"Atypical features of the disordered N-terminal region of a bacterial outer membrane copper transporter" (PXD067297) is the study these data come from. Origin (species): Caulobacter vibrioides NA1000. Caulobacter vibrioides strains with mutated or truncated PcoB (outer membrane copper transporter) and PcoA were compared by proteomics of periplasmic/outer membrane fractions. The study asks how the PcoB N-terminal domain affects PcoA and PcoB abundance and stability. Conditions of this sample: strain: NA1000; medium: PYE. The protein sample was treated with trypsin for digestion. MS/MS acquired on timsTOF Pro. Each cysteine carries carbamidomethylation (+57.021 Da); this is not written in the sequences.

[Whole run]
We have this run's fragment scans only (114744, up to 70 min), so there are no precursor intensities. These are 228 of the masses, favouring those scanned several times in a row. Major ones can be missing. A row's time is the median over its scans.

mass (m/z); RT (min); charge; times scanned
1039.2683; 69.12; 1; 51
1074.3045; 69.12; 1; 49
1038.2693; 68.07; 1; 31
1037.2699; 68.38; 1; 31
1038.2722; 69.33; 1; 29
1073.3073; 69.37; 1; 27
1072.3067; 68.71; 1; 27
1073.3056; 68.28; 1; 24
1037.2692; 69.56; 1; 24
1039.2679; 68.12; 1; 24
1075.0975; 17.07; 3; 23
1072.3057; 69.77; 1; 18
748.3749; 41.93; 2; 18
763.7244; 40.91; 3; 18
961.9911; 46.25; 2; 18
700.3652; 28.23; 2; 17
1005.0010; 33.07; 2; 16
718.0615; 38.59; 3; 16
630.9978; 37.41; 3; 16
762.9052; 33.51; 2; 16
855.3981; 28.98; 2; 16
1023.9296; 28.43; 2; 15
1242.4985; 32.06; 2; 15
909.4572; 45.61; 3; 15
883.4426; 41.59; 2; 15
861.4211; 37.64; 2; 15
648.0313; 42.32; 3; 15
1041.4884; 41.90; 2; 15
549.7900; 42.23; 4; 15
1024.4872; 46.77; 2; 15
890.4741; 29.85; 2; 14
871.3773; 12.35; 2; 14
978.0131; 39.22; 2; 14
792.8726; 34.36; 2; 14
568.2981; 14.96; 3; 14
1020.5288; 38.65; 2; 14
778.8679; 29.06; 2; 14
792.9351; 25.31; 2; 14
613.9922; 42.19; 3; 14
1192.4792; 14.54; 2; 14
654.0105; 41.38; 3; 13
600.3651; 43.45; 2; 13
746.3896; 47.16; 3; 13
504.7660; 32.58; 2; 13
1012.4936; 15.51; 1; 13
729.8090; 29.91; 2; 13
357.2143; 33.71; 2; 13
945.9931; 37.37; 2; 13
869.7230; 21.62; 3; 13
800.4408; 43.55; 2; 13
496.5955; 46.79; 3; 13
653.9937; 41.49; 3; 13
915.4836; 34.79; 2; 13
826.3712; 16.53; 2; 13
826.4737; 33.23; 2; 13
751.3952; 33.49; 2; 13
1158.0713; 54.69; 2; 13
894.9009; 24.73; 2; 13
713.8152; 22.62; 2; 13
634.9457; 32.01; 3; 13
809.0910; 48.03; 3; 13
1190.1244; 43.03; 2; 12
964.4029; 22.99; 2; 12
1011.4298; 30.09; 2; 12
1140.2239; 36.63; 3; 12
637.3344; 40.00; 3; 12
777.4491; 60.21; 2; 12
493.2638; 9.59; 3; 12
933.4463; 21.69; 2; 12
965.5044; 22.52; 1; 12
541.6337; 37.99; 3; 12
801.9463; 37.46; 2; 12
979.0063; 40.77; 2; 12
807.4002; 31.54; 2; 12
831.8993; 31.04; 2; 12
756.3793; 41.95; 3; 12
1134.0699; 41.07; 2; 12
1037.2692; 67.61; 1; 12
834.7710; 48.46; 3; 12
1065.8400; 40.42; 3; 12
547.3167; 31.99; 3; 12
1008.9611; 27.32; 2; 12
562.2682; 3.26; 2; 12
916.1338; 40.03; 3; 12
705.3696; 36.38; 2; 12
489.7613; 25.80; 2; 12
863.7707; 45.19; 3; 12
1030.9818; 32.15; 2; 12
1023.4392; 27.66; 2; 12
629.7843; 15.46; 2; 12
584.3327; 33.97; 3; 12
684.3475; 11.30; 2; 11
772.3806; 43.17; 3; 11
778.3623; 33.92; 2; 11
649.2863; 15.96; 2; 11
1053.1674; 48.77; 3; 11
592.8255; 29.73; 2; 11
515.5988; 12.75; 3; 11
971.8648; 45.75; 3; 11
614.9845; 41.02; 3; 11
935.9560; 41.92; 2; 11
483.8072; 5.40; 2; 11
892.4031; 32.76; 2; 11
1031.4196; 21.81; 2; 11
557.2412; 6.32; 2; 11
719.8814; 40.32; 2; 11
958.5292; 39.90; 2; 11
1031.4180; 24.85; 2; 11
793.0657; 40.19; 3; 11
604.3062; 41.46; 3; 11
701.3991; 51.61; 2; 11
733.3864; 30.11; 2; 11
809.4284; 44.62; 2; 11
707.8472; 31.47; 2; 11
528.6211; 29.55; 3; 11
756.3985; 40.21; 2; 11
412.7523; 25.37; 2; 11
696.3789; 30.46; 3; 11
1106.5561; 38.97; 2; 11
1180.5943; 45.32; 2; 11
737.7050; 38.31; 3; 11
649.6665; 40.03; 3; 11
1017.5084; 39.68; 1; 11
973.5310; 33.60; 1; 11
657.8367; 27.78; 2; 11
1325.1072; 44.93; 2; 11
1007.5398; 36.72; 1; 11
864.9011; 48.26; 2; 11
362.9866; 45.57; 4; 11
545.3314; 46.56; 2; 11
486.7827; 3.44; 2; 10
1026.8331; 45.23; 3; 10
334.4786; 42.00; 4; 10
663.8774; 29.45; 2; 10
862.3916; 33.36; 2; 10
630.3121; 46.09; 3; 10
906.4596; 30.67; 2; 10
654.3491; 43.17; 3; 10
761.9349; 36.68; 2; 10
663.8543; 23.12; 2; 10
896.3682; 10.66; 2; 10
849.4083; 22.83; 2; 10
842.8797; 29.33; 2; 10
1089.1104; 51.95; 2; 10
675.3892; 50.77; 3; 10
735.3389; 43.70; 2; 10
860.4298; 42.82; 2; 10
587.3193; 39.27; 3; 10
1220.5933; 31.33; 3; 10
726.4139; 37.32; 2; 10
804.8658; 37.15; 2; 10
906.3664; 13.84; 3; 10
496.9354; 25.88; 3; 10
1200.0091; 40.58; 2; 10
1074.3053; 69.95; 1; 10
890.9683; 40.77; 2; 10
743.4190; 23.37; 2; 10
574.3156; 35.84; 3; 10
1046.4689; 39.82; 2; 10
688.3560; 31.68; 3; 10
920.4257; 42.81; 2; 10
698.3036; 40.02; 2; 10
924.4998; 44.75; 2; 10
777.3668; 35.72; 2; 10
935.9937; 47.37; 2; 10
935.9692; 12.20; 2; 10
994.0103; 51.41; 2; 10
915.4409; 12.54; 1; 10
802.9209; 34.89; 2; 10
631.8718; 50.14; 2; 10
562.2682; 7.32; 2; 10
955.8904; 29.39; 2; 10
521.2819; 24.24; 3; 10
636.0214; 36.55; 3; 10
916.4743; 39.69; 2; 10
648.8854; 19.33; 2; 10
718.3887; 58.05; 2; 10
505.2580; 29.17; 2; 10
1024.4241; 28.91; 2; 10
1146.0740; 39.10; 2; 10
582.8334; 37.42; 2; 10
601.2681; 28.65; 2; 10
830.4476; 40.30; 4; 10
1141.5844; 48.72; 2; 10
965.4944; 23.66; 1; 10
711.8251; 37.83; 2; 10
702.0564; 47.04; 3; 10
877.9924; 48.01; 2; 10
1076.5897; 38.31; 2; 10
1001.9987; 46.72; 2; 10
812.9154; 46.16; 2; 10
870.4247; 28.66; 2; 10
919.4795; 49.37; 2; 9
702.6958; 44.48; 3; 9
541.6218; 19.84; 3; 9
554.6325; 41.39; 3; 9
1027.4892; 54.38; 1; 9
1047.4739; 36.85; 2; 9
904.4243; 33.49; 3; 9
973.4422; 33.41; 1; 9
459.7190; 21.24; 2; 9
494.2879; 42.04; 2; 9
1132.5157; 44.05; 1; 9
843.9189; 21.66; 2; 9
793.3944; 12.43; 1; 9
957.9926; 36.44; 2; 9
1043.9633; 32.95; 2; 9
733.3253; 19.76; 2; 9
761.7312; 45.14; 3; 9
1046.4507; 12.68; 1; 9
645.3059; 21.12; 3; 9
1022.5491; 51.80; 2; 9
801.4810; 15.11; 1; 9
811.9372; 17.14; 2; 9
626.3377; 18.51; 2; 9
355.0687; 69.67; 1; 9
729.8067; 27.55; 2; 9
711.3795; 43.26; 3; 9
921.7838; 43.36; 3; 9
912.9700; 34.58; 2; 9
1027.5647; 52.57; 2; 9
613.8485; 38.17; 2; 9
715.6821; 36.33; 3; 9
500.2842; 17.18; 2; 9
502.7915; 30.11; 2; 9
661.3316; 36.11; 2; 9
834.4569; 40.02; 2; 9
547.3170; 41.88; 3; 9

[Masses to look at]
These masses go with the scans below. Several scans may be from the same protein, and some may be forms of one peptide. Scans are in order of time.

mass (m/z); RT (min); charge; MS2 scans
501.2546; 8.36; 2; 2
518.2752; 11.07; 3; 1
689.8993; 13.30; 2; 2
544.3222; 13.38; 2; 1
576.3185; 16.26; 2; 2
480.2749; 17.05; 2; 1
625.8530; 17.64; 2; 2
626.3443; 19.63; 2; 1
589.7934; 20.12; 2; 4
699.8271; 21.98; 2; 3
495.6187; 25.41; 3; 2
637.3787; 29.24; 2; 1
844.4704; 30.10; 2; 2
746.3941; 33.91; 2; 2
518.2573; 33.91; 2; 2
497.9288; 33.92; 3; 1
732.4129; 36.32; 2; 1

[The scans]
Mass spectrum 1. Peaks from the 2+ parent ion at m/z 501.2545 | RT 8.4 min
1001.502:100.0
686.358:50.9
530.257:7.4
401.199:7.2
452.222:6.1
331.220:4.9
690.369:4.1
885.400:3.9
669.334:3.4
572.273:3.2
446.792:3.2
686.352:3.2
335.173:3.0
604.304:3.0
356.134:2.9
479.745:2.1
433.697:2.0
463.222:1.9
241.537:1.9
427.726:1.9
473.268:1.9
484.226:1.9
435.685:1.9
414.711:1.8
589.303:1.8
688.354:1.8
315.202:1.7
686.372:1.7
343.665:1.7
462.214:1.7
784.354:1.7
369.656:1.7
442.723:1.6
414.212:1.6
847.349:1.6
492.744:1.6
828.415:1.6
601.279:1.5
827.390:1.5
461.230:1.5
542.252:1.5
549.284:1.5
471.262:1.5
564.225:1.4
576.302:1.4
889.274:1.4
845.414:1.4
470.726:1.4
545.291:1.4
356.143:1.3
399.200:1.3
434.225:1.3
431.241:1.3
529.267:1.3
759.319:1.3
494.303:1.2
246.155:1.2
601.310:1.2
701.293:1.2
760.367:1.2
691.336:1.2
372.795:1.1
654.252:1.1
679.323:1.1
Proposed peptides:
* VTDPEERR: almost certain, 99%
What each peak is: 331.220 -> y2, 335.173 -> y5-NH3²⁺, 356.143 -> internal PEE, 401.199 -> y6²⁺, 442.723 -> y7-H2O²⁺, 492.744 -> precursor-NH3²⁺, 542.252 -> b5, 572.273 -> y4-NH3, 589.303 -> y4, 669.334 -> y5-NH3, 686.358 -> y5, 784.354 -> y6-NH3, 827.390 -> b7, 885.400 -> y7-NH3, 1001.502 -> precursor

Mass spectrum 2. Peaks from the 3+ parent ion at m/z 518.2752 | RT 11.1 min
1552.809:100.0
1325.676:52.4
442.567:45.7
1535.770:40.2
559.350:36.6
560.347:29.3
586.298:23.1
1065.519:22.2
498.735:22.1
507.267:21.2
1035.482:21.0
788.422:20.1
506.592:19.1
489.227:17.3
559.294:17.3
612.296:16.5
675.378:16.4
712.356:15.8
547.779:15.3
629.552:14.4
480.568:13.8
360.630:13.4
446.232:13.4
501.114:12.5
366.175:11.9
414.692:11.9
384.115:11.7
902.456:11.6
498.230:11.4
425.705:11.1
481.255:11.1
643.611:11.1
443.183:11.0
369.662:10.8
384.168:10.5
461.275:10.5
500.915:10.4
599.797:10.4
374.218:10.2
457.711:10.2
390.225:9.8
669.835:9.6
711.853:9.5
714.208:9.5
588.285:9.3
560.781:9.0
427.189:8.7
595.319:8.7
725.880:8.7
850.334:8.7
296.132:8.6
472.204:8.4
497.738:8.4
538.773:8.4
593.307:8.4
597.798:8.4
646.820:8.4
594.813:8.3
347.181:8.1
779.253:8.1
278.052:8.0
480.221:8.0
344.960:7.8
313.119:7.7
Proposed peptides:
* LNHASKNNDVELAK: highly likely, 90%
What each peak is: 296.132 -> internal HAS, 347.181 -> b3-H2O, 442.567 -> y12³⁺, 489.227 -> b9-NH3²⁺, 497.738 -> b9²⁺, 507.267 -> y9-NH3²⁺, 559.294 -> y10²⁺, 586.298 -> y11-NH3²⁺, 594.813 -> y11²⁺, 595.319 -> y11²⁺ M+1, 711.853 -> y13-NH3²⁺, 712.356 -> y13-NH3²⁺ M+1, 902.456 -> y8, 1325.676 -> y12, 1552.809 -> precursor

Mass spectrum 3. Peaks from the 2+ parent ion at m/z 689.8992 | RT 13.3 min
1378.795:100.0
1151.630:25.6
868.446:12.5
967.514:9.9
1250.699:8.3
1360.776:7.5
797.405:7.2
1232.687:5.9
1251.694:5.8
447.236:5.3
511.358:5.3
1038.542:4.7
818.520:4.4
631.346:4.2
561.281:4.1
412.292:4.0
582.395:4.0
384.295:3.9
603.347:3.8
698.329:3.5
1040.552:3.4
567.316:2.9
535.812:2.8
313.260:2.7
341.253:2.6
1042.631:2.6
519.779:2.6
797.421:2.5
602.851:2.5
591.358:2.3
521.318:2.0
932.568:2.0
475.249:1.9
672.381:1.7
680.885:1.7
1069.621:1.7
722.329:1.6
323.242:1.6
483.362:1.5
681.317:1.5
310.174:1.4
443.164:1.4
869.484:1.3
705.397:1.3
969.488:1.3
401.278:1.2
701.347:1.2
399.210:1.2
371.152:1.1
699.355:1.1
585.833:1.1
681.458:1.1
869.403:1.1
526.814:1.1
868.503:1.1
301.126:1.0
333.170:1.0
Proposed peptides:
* KVLAVAVHNHYK: almost certain, 99%
What each peak is: 310.174 -> y2, 313.260 -> a3, 323.242 -> b3-H2O, 341.253 -> b3, 384.295 -> a4, 399.210 -> y6²⁺, 412.292 -> b4, 447.236 -> y3, 483.362 -> a5, 511.358 -> b5, 519.779 -> y9²⁺, 561.281 -> y4, 582.395 -> b6, 680.885 -> precursor-H2O²⁺, 681.317 -> y5-NH3, 681.458 -> b7, 698.329 -> y5, 797.405 -> y6, 818.520 -> b8, 868.446 -> y7, 932.568 -> b9, 967.514 -> y8, 1038.542 -> y9, 1069.621 -> b10, 1151.630 -> y10, 1232.687 -> b11, 1250.699 -> y11, 1251.694 -> y11 M+1, 1378.795 -> precursor

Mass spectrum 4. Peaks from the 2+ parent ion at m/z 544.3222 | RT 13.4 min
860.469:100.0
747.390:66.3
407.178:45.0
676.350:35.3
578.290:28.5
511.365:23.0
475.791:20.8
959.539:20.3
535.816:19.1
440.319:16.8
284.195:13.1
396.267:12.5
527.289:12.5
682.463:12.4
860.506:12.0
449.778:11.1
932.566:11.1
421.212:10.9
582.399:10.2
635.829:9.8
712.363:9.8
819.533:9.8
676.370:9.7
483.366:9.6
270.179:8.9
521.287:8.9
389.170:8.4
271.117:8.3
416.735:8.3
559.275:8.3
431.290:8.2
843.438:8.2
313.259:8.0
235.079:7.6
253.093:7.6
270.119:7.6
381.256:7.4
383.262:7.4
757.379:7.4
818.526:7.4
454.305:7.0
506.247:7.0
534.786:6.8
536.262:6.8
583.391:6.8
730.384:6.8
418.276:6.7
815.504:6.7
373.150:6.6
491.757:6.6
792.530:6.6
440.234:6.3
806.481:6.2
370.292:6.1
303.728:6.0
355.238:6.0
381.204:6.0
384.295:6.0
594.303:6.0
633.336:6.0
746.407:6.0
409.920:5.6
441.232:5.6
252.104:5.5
Compared with scan 3, this peptide measures about 291.15 Da lighter. Recurring here: that scan's b5, b6, b8 and b9. Shifted by that mass: that scan's y4 to 270.119 (y2 here), y5 to 407.178 (y3 here), y6 to 506.247 (y4 here), y8 to 676.350 (y6 here), y9 to 747.390 (y7 here).
Proposed peptides:
* KVLAVAVHNH: almost certain, 99%
What each peak is: 253.093 -> y2-NH3, 270.119 -> y2, 270.179 -> internal VAV, 284.195 -> internal VLA, 313.259 -> a3, 383.262 -> internal VLAV, 389.170 -> y3-H2O, 407.178 -> y3, 483.366 -> a5, 506.247 -> y4, 511.365 -> b5, 535.816 -> precursor-NH3²⁺, 582.399 -> b6, 676.350 -> y6, 747.390 -> y7, 818.526 -> b8, 843.438 -> y8-NH3, 860.469 -> y8, 932.566 -> b9, 959.539 -> y9

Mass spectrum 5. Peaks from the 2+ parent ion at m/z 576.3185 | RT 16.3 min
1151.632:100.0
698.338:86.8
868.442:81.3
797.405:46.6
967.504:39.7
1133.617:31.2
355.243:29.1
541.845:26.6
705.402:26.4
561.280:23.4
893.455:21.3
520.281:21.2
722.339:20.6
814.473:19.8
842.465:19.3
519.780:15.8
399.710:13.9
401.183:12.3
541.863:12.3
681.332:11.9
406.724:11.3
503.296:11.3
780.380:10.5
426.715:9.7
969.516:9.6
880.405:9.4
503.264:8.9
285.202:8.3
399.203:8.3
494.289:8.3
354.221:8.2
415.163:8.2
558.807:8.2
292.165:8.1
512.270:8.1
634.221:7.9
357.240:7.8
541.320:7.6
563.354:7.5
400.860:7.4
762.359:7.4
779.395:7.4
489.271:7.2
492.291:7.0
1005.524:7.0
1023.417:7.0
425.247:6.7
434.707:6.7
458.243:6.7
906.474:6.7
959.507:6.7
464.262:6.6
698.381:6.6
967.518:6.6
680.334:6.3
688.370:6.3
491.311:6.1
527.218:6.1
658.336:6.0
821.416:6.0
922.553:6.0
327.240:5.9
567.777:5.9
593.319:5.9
Compared with scan 3, this peptide measures about 227.16 Da lighter. Recurring here: that scan's y4, y5, y6, y6²⁺, y7, y8 and y9²⁺. Moved by the same mass: that scan's b9 to 705.402 (b7 here), b10 to 842.465 (b8 here), b11 to 1005.524 (b9 here).
Proposed peptides:
* LAVAVHNHYK: almost certain, 99%
What each peak is: 292.165 -> y2-H2O, 399.203 -> y6²⁺, 503.264 -> b9²⁺, 519.780 -> y9²⁺, 561.280 -> y4, 688.370 -> b7-NH3, 698.338 -> y5, 705.402 -> b7, 780.380 -> y6-NH3, 797.405 -> y6, 814.473 -> a8, 842.465 -> b8, 868.442 -> y7, 967.504 -> y8, 1005.524 -> b9, 1151.632 -> precursor

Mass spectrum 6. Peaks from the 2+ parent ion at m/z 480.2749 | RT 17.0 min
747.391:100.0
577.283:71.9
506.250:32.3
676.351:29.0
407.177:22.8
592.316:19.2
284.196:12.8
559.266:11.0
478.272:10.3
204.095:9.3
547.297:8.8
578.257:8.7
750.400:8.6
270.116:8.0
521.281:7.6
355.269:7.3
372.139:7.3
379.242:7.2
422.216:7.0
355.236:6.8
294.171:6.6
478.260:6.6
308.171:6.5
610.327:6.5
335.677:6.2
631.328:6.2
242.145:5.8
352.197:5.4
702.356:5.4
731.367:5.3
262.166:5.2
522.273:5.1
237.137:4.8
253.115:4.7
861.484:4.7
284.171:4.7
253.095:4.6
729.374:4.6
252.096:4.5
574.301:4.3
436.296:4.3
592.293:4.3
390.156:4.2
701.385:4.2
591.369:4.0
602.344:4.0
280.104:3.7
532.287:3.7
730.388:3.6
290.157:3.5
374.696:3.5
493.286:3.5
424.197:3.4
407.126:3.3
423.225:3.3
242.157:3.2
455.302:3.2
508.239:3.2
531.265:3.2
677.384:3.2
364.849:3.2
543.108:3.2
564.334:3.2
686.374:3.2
Relative to scan 4, the neutral mass is about 128.09 Da lighter. Recurring here: that scan's y2, y3, y4, y6 and y7.
Proposed peptides:
* VLAVAVHNH: almost certain, 99%
What each peak is: 253.095 -> y2-NH3, 270.116 -> y2, 284.196 -> b3, 308.171 -> internal AVH, 355.236 -> internal LAVA, 390.156 -> y3-NH3, 407.177 -> y3, 422.216 -> internal AVHN, 436.296 -> b5-H2O, 506.250 -> y4, 577.283 -> y5, 676.351 -> y6, 747.391 -> y7

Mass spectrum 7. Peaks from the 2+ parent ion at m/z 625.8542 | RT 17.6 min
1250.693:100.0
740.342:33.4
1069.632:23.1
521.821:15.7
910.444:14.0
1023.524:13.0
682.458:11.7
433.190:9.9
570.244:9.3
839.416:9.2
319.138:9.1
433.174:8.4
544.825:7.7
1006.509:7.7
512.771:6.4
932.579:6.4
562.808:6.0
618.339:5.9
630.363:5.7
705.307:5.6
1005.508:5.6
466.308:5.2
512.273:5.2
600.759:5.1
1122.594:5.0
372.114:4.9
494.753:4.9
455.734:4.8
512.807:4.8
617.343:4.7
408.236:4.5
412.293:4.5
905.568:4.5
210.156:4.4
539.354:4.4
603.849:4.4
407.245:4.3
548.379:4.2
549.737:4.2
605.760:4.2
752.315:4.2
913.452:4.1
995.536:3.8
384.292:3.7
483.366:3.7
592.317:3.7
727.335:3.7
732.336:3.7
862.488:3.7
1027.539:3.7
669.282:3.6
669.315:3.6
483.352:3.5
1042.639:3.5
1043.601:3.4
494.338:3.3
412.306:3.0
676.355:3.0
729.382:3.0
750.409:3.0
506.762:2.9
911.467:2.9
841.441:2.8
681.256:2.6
Relative to scan 3, the neutral mass is about 128.09 Da lighter. The peaks in common include that scan's b4, b9 and b10. Moved by the same mass: scan 3's y3 to 319.138 (y2 here), y4 to 433.190 (y3 here), y5 to 570.244 (y4 here), y6 to 669.315 (y5 here), y7 to 740.342 (y6 here).
Proposed peptides:
* KVLAVAVHNHY: almost certain, 99%
What each peak is: 210.156 -> b2-H2O, 319.138 -> y2, 412.293 -> b4, 433.190 -> y3, 455.734 -> y8²⁺, 494.338 -> b5-NH3, 512.273 -> y9²⁺, 512.771 -> y9²⁺ M+1, 570.244 -> y4, 617.343 -> precursor-NH3²⁺, 669.315 -> y5, 740.342 -> y6, 839.416 -> y7, 910.444 -> y8, 932.579 -> b9, 1006.509 -> y9-NH3, 1023.524 -> y9, 1069.632 -> b10, 1122.594 -> y10

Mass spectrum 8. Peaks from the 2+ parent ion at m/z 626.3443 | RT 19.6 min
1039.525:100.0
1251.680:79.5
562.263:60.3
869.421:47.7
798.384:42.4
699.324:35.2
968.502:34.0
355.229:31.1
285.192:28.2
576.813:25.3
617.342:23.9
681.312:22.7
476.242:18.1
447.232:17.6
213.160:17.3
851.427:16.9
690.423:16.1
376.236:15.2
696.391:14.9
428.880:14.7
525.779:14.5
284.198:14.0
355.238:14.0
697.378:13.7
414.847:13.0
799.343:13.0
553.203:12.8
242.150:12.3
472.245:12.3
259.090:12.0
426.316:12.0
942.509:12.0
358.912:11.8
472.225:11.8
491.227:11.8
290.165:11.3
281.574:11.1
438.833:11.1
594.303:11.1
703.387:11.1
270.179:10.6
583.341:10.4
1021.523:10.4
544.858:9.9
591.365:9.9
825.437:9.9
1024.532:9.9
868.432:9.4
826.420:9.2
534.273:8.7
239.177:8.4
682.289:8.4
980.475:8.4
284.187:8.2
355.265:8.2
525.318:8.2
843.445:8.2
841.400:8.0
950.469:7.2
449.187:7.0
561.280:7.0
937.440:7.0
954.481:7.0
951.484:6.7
Against scan 5, the neutral mass is about 100.05 Da heavier. Moved by the same mass: scan 5's b8 to 942.509 (b9 here), y5 to 798.384 (y6 here), y7 to 968.502 (y8 here).
Proposed peptides:
* VLAVAVHN(+0.98)HYK: almost certain, 98%
What each peak is: 213.160 -> b2, 242.150 -> internal AVA, 270.179 -> internal VAV, 284.198 -> b3, 447.232 -> y3, 476.242 -> y8-NH3²⁺, 562.263 -> y4, 576.813 -> y10²⁺, 617.342 -> precursor-H2O²⁺, 682.289 -> y5-NH3, 690.423 -> b7, 699.324 -> y5, 798.384 -> y6, 869.421 -> y7, 942.509 -> b9, 951.484 -> y8-NH3, 968.502 -> y8, 1039.525 -> y9, 1251.680 -> precursor

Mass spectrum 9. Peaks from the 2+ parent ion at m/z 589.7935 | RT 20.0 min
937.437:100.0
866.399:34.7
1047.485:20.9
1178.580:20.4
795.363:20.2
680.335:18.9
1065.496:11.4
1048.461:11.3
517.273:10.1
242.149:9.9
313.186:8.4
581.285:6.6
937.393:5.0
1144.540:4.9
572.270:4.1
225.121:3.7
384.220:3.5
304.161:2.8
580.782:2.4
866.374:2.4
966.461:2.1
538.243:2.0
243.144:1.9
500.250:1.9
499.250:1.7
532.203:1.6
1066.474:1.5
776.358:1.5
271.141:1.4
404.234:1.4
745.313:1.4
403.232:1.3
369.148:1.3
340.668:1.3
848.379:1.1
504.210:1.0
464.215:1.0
Proposed peptides:
* LQAADYNVER: almost certain, 99%
What each peak is: 225.121 -> b2-NH3, 242.149 -> b2, 271.141 -> internal QAA, 304.161 -> y2, 313.186 -> b3, 340.668 -> y5²⁺, 384.220 -> b4, 403.232 -> y3, 499.250 -> b5, 500.250 -> y4-NH3, 517.273 -> y4, 580.782 -> precursor-H2O²⁺, 581.285 -> precursor-NH3²⁺, 680.335 -> y5, 776.358 -> b7, 795.363 -> y6, 848.379 -> y7-H2O, 866.399 -> y7, 937.437 -> y8, 1047.485 -> y9-H2O, 1048.461 -> y9-NH3, 1065.496 -> y9, 1178.580 -> precursor

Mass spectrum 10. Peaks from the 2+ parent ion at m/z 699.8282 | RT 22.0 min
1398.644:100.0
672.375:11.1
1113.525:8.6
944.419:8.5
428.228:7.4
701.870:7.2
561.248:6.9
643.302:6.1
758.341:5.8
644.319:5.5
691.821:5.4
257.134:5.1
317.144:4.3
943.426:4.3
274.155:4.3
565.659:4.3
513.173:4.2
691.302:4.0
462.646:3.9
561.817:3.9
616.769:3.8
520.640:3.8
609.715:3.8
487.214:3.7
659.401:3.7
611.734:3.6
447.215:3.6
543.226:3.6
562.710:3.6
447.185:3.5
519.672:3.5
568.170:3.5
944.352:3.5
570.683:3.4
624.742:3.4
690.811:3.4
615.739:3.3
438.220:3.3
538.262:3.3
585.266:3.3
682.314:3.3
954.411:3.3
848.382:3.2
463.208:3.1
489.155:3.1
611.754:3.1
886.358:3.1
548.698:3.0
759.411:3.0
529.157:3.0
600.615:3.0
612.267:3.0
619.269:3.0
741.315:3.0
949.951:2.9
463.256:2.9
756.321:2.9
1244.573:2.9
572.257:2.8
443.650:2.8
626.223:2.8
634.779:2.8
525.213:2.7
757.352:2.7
Proposed peptides:
* GPMGLGQDGGGEAPR: highly likely, 90%
What each peak is: 438.220 -> b5-H2O, 463.208 -> y10-H2O²⁺, 690.811 -> precursor-H2O²⁺, 691.302 -> precursor-NH3²⁺, 741.315 -> y8-NH3, 756.321 -> b8, 758.341 -> y8, 943.426 -> y10, 1113.525 -> y12, 1244.573 -> y13, 1398.644 -> precursor

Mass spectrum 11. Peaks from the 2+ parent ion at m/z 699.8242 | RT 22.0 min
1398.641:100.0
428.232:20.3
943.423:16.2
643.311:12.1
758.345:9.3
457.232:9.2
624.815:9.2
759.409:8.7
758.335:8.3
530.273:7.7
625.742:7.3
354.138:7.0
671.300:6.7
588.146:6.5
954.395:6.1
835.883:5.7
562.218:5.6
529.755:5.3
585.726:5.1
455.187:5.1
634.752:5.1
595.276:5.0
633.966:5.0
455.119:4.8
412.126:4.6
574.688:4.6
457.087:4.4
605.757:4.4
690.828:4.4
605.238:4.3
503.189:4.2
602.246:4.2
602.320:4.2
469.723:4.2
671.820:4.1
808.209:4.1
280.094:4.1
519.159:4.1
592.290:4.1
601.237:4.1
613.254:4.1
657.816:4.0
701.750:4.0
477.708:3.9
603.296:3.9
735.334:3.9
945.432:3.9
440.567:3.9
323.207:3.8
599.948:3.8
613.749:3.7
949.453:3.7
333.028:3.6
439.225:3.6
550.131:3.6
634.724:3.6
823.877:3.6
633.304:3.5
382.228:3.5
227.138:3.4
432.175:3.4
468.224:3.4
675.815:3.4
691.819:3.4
Proposed peptides:
* GPMGLGQDGGGEAPR: about even, 60%
What each peak is: 643.311 -> y7, 690.828 -> precursor-H2O²⁺, 758.345 -> y8, 943.423 -> y10, 1398.641 -> precursor

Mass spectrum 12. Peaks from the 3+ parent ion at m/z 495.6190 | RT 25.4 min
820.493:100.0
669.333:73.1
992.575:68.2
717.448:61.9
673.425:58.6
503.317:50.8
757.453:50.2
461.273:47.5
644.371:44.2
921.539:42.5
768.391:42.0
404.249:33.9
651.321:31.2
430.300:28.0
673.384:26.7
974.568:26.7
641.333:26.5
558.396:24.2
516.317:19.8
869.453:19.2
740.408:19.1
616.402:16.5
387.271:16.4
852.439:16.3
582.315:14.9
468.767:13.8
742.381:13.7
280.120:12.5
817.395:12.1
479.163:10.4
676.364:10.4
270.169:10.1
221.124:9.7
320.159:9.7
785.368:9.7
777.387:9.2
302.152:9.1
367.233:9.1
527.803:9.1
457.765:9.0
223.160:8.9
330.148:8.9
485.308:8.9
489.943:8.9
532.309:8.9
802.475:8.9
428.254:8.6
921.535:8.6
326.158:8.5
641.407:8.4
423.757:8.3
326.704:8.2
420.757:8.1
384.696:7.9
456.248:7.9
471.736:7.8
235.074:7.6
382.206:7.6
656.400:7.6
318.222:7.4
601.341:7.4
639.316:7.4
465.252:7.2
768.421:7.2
Proposed peptides:
* AERPAGSVTLVAVSK: highly likely, 90%
What each peak is: 326.158 -> b7-H2O²⁺, 384.696 -> b8²⁺, 404.249 -> y4, 485.308 -> y5-H2O, 489.943 -> precursor-NH3³⁺, 503.317 -> y5, 516.317 -> y11²⁺, 616.402 -> y6, 641.333 -> a7, 651.321 -> b7-H2O, 669.333 -> b7, 717.448 -> y7, 740.408 -> a8, 768.391 -> b8, 869.453 -> b9

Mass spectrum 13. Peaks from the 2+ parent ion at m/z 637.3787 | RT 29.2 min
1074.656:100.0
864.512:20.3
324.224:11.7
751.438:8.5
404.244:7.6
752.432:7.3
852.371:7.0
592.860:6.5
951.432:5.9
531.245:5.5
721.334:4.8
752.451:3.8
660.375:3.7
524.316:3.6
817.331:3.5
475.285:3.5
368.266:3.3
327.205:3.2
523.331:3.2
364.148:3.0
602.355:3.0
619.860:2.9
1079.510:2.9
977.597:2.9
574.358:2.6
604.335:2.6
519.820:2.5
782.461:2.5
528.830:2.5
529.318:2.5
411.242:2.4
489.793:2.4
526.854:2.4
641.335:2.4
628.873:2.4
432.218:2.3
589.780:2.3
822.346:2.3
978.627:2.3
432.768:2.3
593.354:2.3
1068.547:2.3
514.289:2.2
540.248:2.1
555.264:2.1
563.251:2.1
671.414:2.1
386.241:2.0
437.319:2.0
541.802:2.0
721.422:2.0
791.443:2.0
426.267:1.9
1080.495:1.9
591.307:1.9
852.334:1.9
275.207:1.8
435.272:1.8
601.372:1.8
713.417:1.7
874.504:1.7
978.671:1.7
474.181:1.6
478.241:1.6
Proposed peptides:
* AQPLLIYAEKK: almost certain, 99%
What each peak is: 275.207 -> y2, 364.148 -> internal YAE, 386.241 -> y3-H2O, 404.244 -> y3, 432.768 -> y7²⁺, 475.285 -> y4, 523.331 -> b5, 528.830 -> y9-H2O²⁺, 529.318 -> y9-NH3²⁺, 592.860 -> y10-H2O²⁺, 593.354 -> y10-NH3²⁺, 628.873 -> precursor-NH3²⁺, 671.414 -> internal PLLIYA, 751.438 -> y6, 864.512 -> y7, 977.597 -> y8, 1074.656 -> y9

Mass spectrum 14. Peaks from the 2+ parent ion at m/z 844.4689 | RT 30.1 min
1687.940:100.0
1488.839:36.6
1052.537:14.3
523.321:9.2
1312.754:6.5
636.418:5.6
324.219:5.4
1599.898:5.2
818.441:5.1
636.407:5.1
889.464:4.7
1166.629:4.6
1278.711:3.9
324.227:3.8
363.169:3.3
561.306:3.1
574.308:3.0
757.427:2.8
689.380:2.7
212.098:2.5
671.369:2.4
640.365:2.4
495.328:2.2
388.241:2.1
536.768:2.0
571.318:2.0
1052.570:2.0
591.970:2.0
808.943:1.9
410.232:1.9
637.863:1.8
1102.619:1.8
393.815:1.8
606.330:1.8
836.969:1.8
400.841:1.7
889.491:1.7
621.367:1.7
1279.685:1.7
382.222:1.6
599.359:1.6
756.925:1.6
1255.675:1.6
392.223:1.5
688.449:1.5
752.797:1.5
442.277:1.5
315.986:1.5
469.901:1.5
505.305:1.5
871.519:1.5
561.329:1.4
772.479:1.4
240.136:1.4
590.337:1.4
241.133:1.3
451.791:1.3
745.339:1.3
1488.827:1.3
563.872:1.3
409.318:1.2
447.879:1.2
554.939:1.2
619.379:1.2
Compared with scan 13, the neutral mass is about 414.18 Da heavier. Shared peaks include that scan's b5. Moved by the same mass: scan 13's y3 to 818.441 (y9 here), y4 to 889.464 (y10 here), y7 to 1278.711 (y13 here), y9 to 1488.839 (y15 here).
Proposed peptides:
* AQPLLIYAEKKGGAASA: almost certain, 99%
What each peak is: 324.227 -> internal PLL, 392.223 -> b4-H2O, 410.232 -> b4, 495.328 -> a5, 505.305 -> b5-H2O, 523.321 -> b5, 561.306 -> y7, 574.308 -> y12-H2O²⁺, 619.379 -> b6-NH3, 636.407 -> b6, 808.943 -> y16²⁺, 818.441 -> y9, 889.464 -> y10, 1052.537 -> y11, 1278.711 -> y13, 1312.754 -> b12, 1488.839 -> y15, 1599.898 -> y16-NH3, 1687.940 -> precursor

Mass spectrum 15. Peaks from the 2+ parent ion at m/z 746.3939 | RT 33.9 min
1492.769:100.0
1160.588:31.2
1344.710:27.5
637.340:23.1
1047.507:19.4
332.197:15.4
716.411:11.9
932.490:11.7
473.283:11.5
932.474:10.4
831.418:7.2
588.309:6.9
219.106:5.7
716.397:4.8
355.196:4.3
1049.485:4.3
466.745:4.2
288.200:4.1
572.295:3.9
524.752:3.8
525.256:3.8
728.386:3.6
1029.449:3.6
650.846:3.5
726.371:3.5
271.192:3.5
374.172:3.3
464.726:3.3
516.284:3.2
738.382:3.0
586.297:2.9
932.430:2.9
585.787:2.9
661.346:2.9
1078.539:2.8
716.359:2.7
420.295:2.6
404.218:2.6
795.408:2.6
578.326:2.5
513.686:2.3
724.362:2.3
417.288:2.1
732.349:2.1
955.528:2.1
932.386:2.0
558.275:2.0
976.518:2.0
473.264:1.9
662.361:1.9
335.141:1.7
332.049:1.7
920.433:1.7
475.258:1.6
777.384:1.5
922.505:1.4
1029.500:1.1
Proposed peptides:
* FALLDTDKDGQLR: almost certain, 99%
What each peak is: 288.200 -> y2, 332.197 -> b3, 466.745 -> y8²⁺, 473.283 -> y4, 588.309 -> y5, 637.340 -> y11²⁺, 661.346 -> b6, 716.411 -> y6, 932.474 -> y8, 1029.500 -> y9-H2O, 1047.507 -> y9, 1160.588 -> y10, 1344.710 -> y12

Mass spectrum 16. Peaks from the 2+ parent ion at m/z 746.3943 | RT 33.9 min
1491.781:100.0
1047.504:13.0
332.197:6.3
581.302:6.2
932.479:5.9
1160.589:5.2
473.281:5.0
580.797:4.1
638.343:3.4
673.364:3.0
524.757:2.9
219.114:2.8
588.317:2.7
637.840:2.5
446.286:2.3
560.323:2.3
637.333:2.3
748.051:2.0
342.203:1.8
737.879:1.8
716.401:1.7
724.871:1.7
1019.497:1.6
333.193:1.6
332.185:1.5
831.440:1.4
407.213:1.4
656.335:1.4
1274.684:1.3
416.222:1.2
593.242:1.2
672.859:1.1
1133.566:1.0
Same precursor as scan 15 and at about the same time. Shared peaks include scan 15's b3, y4, y5, y6, y8, y9, y10 and y11²⁺.
Proposed peptides:
* FALLDTDKDGQLR: almost certain, 99%
What each peak is: 219.114 -> b2, 332.197 -> b3, 342.203 -> internal LLD, 407.213 -> y7-H2O²⁺, 416.222 -> y7²⁺, 473.281 -> y4, 580.797 -> y10²⁺, 588.317 -> y5, 637.333 -> y11²⁺, 637.840 -> y11²⁺ M+1, 638.343 -> y11²⁺ M+2, 672.859 -> y12²⁺, 716.401 -> y6, 737.879 -> precursor-NH3²⁺, 831.440 -> y7, 932.479 -> y8, 1019.497 -> b9, 1047.504 -> y9, 1160.589 -> y10, 1491.781 -> precursor

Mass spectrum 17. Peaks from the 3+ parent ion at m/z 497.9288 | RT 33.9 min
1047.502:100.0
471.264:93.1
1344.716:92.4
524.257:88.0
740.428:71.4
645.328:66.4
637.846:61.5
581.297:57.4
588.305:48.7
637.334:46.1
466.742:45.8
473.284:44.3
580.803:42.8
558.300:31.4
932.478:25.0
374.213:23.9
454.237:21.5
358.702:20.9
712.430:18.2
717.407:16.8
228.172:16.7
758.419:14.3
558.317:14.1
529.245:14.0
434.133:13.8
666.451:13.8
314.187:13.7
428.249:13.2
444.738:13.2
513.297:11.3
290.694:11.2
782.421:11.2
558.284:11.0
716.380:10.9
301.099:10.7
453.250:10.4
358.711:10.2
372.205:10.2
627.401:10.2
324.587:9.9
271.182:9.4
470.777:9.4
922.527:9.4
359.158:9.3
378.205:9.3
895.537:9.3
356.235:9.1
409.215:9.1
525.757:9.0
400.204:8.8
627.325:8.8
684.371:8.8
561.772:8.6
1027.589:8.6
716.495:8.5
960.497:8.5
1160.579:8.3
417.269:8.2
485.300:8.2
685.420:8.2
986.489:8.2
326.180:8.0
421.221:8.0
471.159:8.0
Same neutral mass as scan 15, in a different charge state and at about the same time. Recurring here: that scan's y4, y5, y8, y8²⁺, y9, y10, y11²⁺ and y12.
Proposed peptides:
* FALLDTDKDGQLR: almost certain, 99%
What each peak is: 314.187 -> b3-H2O, 358.702 -> y6²⁺, 466.742 -> y8²⁺, 473.284 -> y4, 524.257 -> y9²⁺, 580.803 -> y10²⁺, 588.305 -> y5, 637.334 -> y11²⁺, 932.478 -> y8, 1047.502 -> y9, 1160.579 -> y10, 1344.716 -> y12

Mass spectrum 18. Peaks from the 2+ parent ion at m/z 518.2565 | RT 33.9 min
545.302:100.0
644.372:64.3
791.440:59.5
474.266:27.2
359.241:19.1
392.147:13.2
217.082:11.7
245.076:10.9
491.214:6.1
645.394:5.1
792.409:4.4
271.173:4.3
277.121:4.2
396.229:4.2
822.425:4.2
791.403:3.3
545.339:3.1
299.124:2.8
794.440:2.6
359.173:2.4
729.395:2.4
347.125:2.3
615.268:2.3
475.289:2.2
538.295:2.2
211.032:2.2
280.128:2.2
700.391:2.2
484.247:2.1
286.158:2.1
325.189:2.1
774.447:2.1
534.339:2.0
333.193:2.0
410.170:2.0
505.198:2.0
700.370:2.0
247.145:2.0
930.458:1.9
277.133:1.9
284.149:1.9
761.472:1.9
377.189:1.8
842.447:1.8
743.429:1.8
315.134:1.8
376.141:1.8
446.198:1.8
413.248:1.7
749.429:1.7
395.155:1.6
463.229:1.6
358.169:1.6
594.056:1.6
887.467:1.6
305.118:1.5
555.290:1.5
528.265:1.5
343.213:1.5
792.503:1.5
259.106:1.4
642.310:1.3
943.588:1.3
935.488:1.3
Proposed peptides:
* DEFVADALR: almost certain, 99%
What each peak is: 217.082 -> a2, 245.076 -> b2, 247.145 -> internal FV, 271.173 -> y2-NH3, 359.241 -> y3, 392.147 -> b3, 396.229 -> y7²⁺, 474.266 -> y4, 491.214 -> b4, 545.302 -> y5, 644.372 -> y6, 791.440 -> y7

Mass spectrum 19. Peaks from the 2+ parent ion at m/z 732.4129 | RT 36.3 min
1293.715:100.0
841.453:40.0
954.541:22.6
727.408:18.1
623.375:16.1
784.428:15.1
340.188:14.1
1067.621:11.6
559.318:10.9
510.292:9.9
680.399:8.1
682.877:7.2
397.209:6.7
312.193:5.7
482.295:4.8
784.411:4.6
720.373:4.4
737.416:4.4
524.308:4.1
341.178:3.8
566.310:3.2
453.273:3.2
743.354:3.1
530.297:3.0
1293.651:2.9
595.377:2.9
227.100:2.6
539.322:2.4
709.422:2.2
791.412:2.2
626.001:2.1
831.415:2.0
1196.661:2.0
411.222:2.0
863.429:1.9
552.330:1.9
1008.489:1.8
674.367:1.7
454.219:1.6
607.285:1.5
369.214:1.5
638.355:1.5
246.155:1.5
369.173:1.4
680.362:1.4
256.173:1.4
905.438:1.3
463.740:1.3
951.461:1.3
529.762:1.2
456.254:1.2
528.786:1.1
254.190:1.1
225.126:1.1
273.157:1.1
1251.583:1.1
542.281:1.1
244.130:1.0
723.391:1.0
Proposed peptides:
* VAPEILGGPAPSSLR: almost certain, 99%
What each peak is: 227.100 -> internal PE, 340.188 -> internal PEI, 369.214 -> a4, 397.209 -> b4, 411.222 -> internal APEI, 453.273 -> internal PEIL, 482.295 -> a5, 510.292 -> b5, 559.318 -> y5, 595.377 -> a6, 623.375 -> b6, 638.355 -> y13-H2O²⁺, 674.367 -> y14-NH3²⁺, 680.399 -> b7, 682.877 -> y14²⁺, 709.422 -> a8, 727.408 -> y7, 737.416 -> b8, 784.428 -> y8, 841.453 -> y9, 954.541 -> y10, 1067.621 -> y11, 1196.661 -> y12, 1293.715 -> y13
Probable second peptide in the scan: GDTLVDAAIGQM(+15.99)GAK (2+), giving 607.285 -> y6, 720.373 -> y7, 743.354 -> b8, 791.412 -> y8

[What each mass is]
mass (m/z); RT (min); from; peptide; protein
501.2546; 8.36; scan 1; VTDPEERR; clpX
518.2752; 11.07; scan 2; LNHASKNNDVELAK; clpX
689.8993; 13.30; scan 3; KVLAVAVHNHYK; clpX
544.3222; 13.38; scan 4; KVLAVAVHNH; clpX
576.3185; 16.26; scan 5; LAVAVHNHYK; clpX
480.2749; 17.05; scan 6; VLAVAVHNH; clpX
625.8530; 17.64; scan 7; KVLAVAVHNHY; clpX
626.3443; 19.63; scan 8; VLAVAVHN(+0.98)HYK; clpX
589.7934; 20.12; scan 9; LQAADYNVER; clpX
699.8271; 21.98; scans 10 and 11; GPMGLGQDGGGEAPR; EF-hand domain protein (A0A0H3C8Y9)
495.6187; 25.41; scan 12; AERPAGSVTLVAVSK; Pyridoxal phosphate homeostasis protein (A0A0H3CCP0)
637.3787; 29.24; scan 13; AQPLLIYAEKK; clpX
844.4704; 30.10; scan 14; AQPLLIYAEKKGGAASA; clpX
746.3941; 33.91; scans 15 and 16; FALLDTDKDGQLR; EF-hand domain protein (A0A0H3C8Y9)
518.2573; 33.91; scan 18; DEFVADALR; EF-hand domain protein (A0A0H3C8Y9)
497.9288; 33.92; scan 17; FALLDTDKDGQLR; EF-hand domain protein (A0A0H3C8Y9)
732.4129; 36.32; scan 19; VAPEILGGPAPSSLR; EF-hand domain protein (A0A0H3C8Y9)

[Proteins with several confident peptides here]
- Scans 1, 2, 3, 4, 5, 6, 7, 8, 9, 13 and 14: 11 peptides of ATP-dependent Clp protease ATP-binding subunit ClpX (clpX, B8GX14). These scans cover residues 85-96, 98-111, 165-174, 272-279 and 404-420 of its 420 residues.
- Scans 10, 15, 16, 17, 18 and 19: 4 peptides of EF-hand domain protein (CCNA_01238, A0A0H3C8Y9). These scans cover residues 85-93, 118-132, 134-148 and 196-208 of its 242 residues. Scan 11 may belong here too.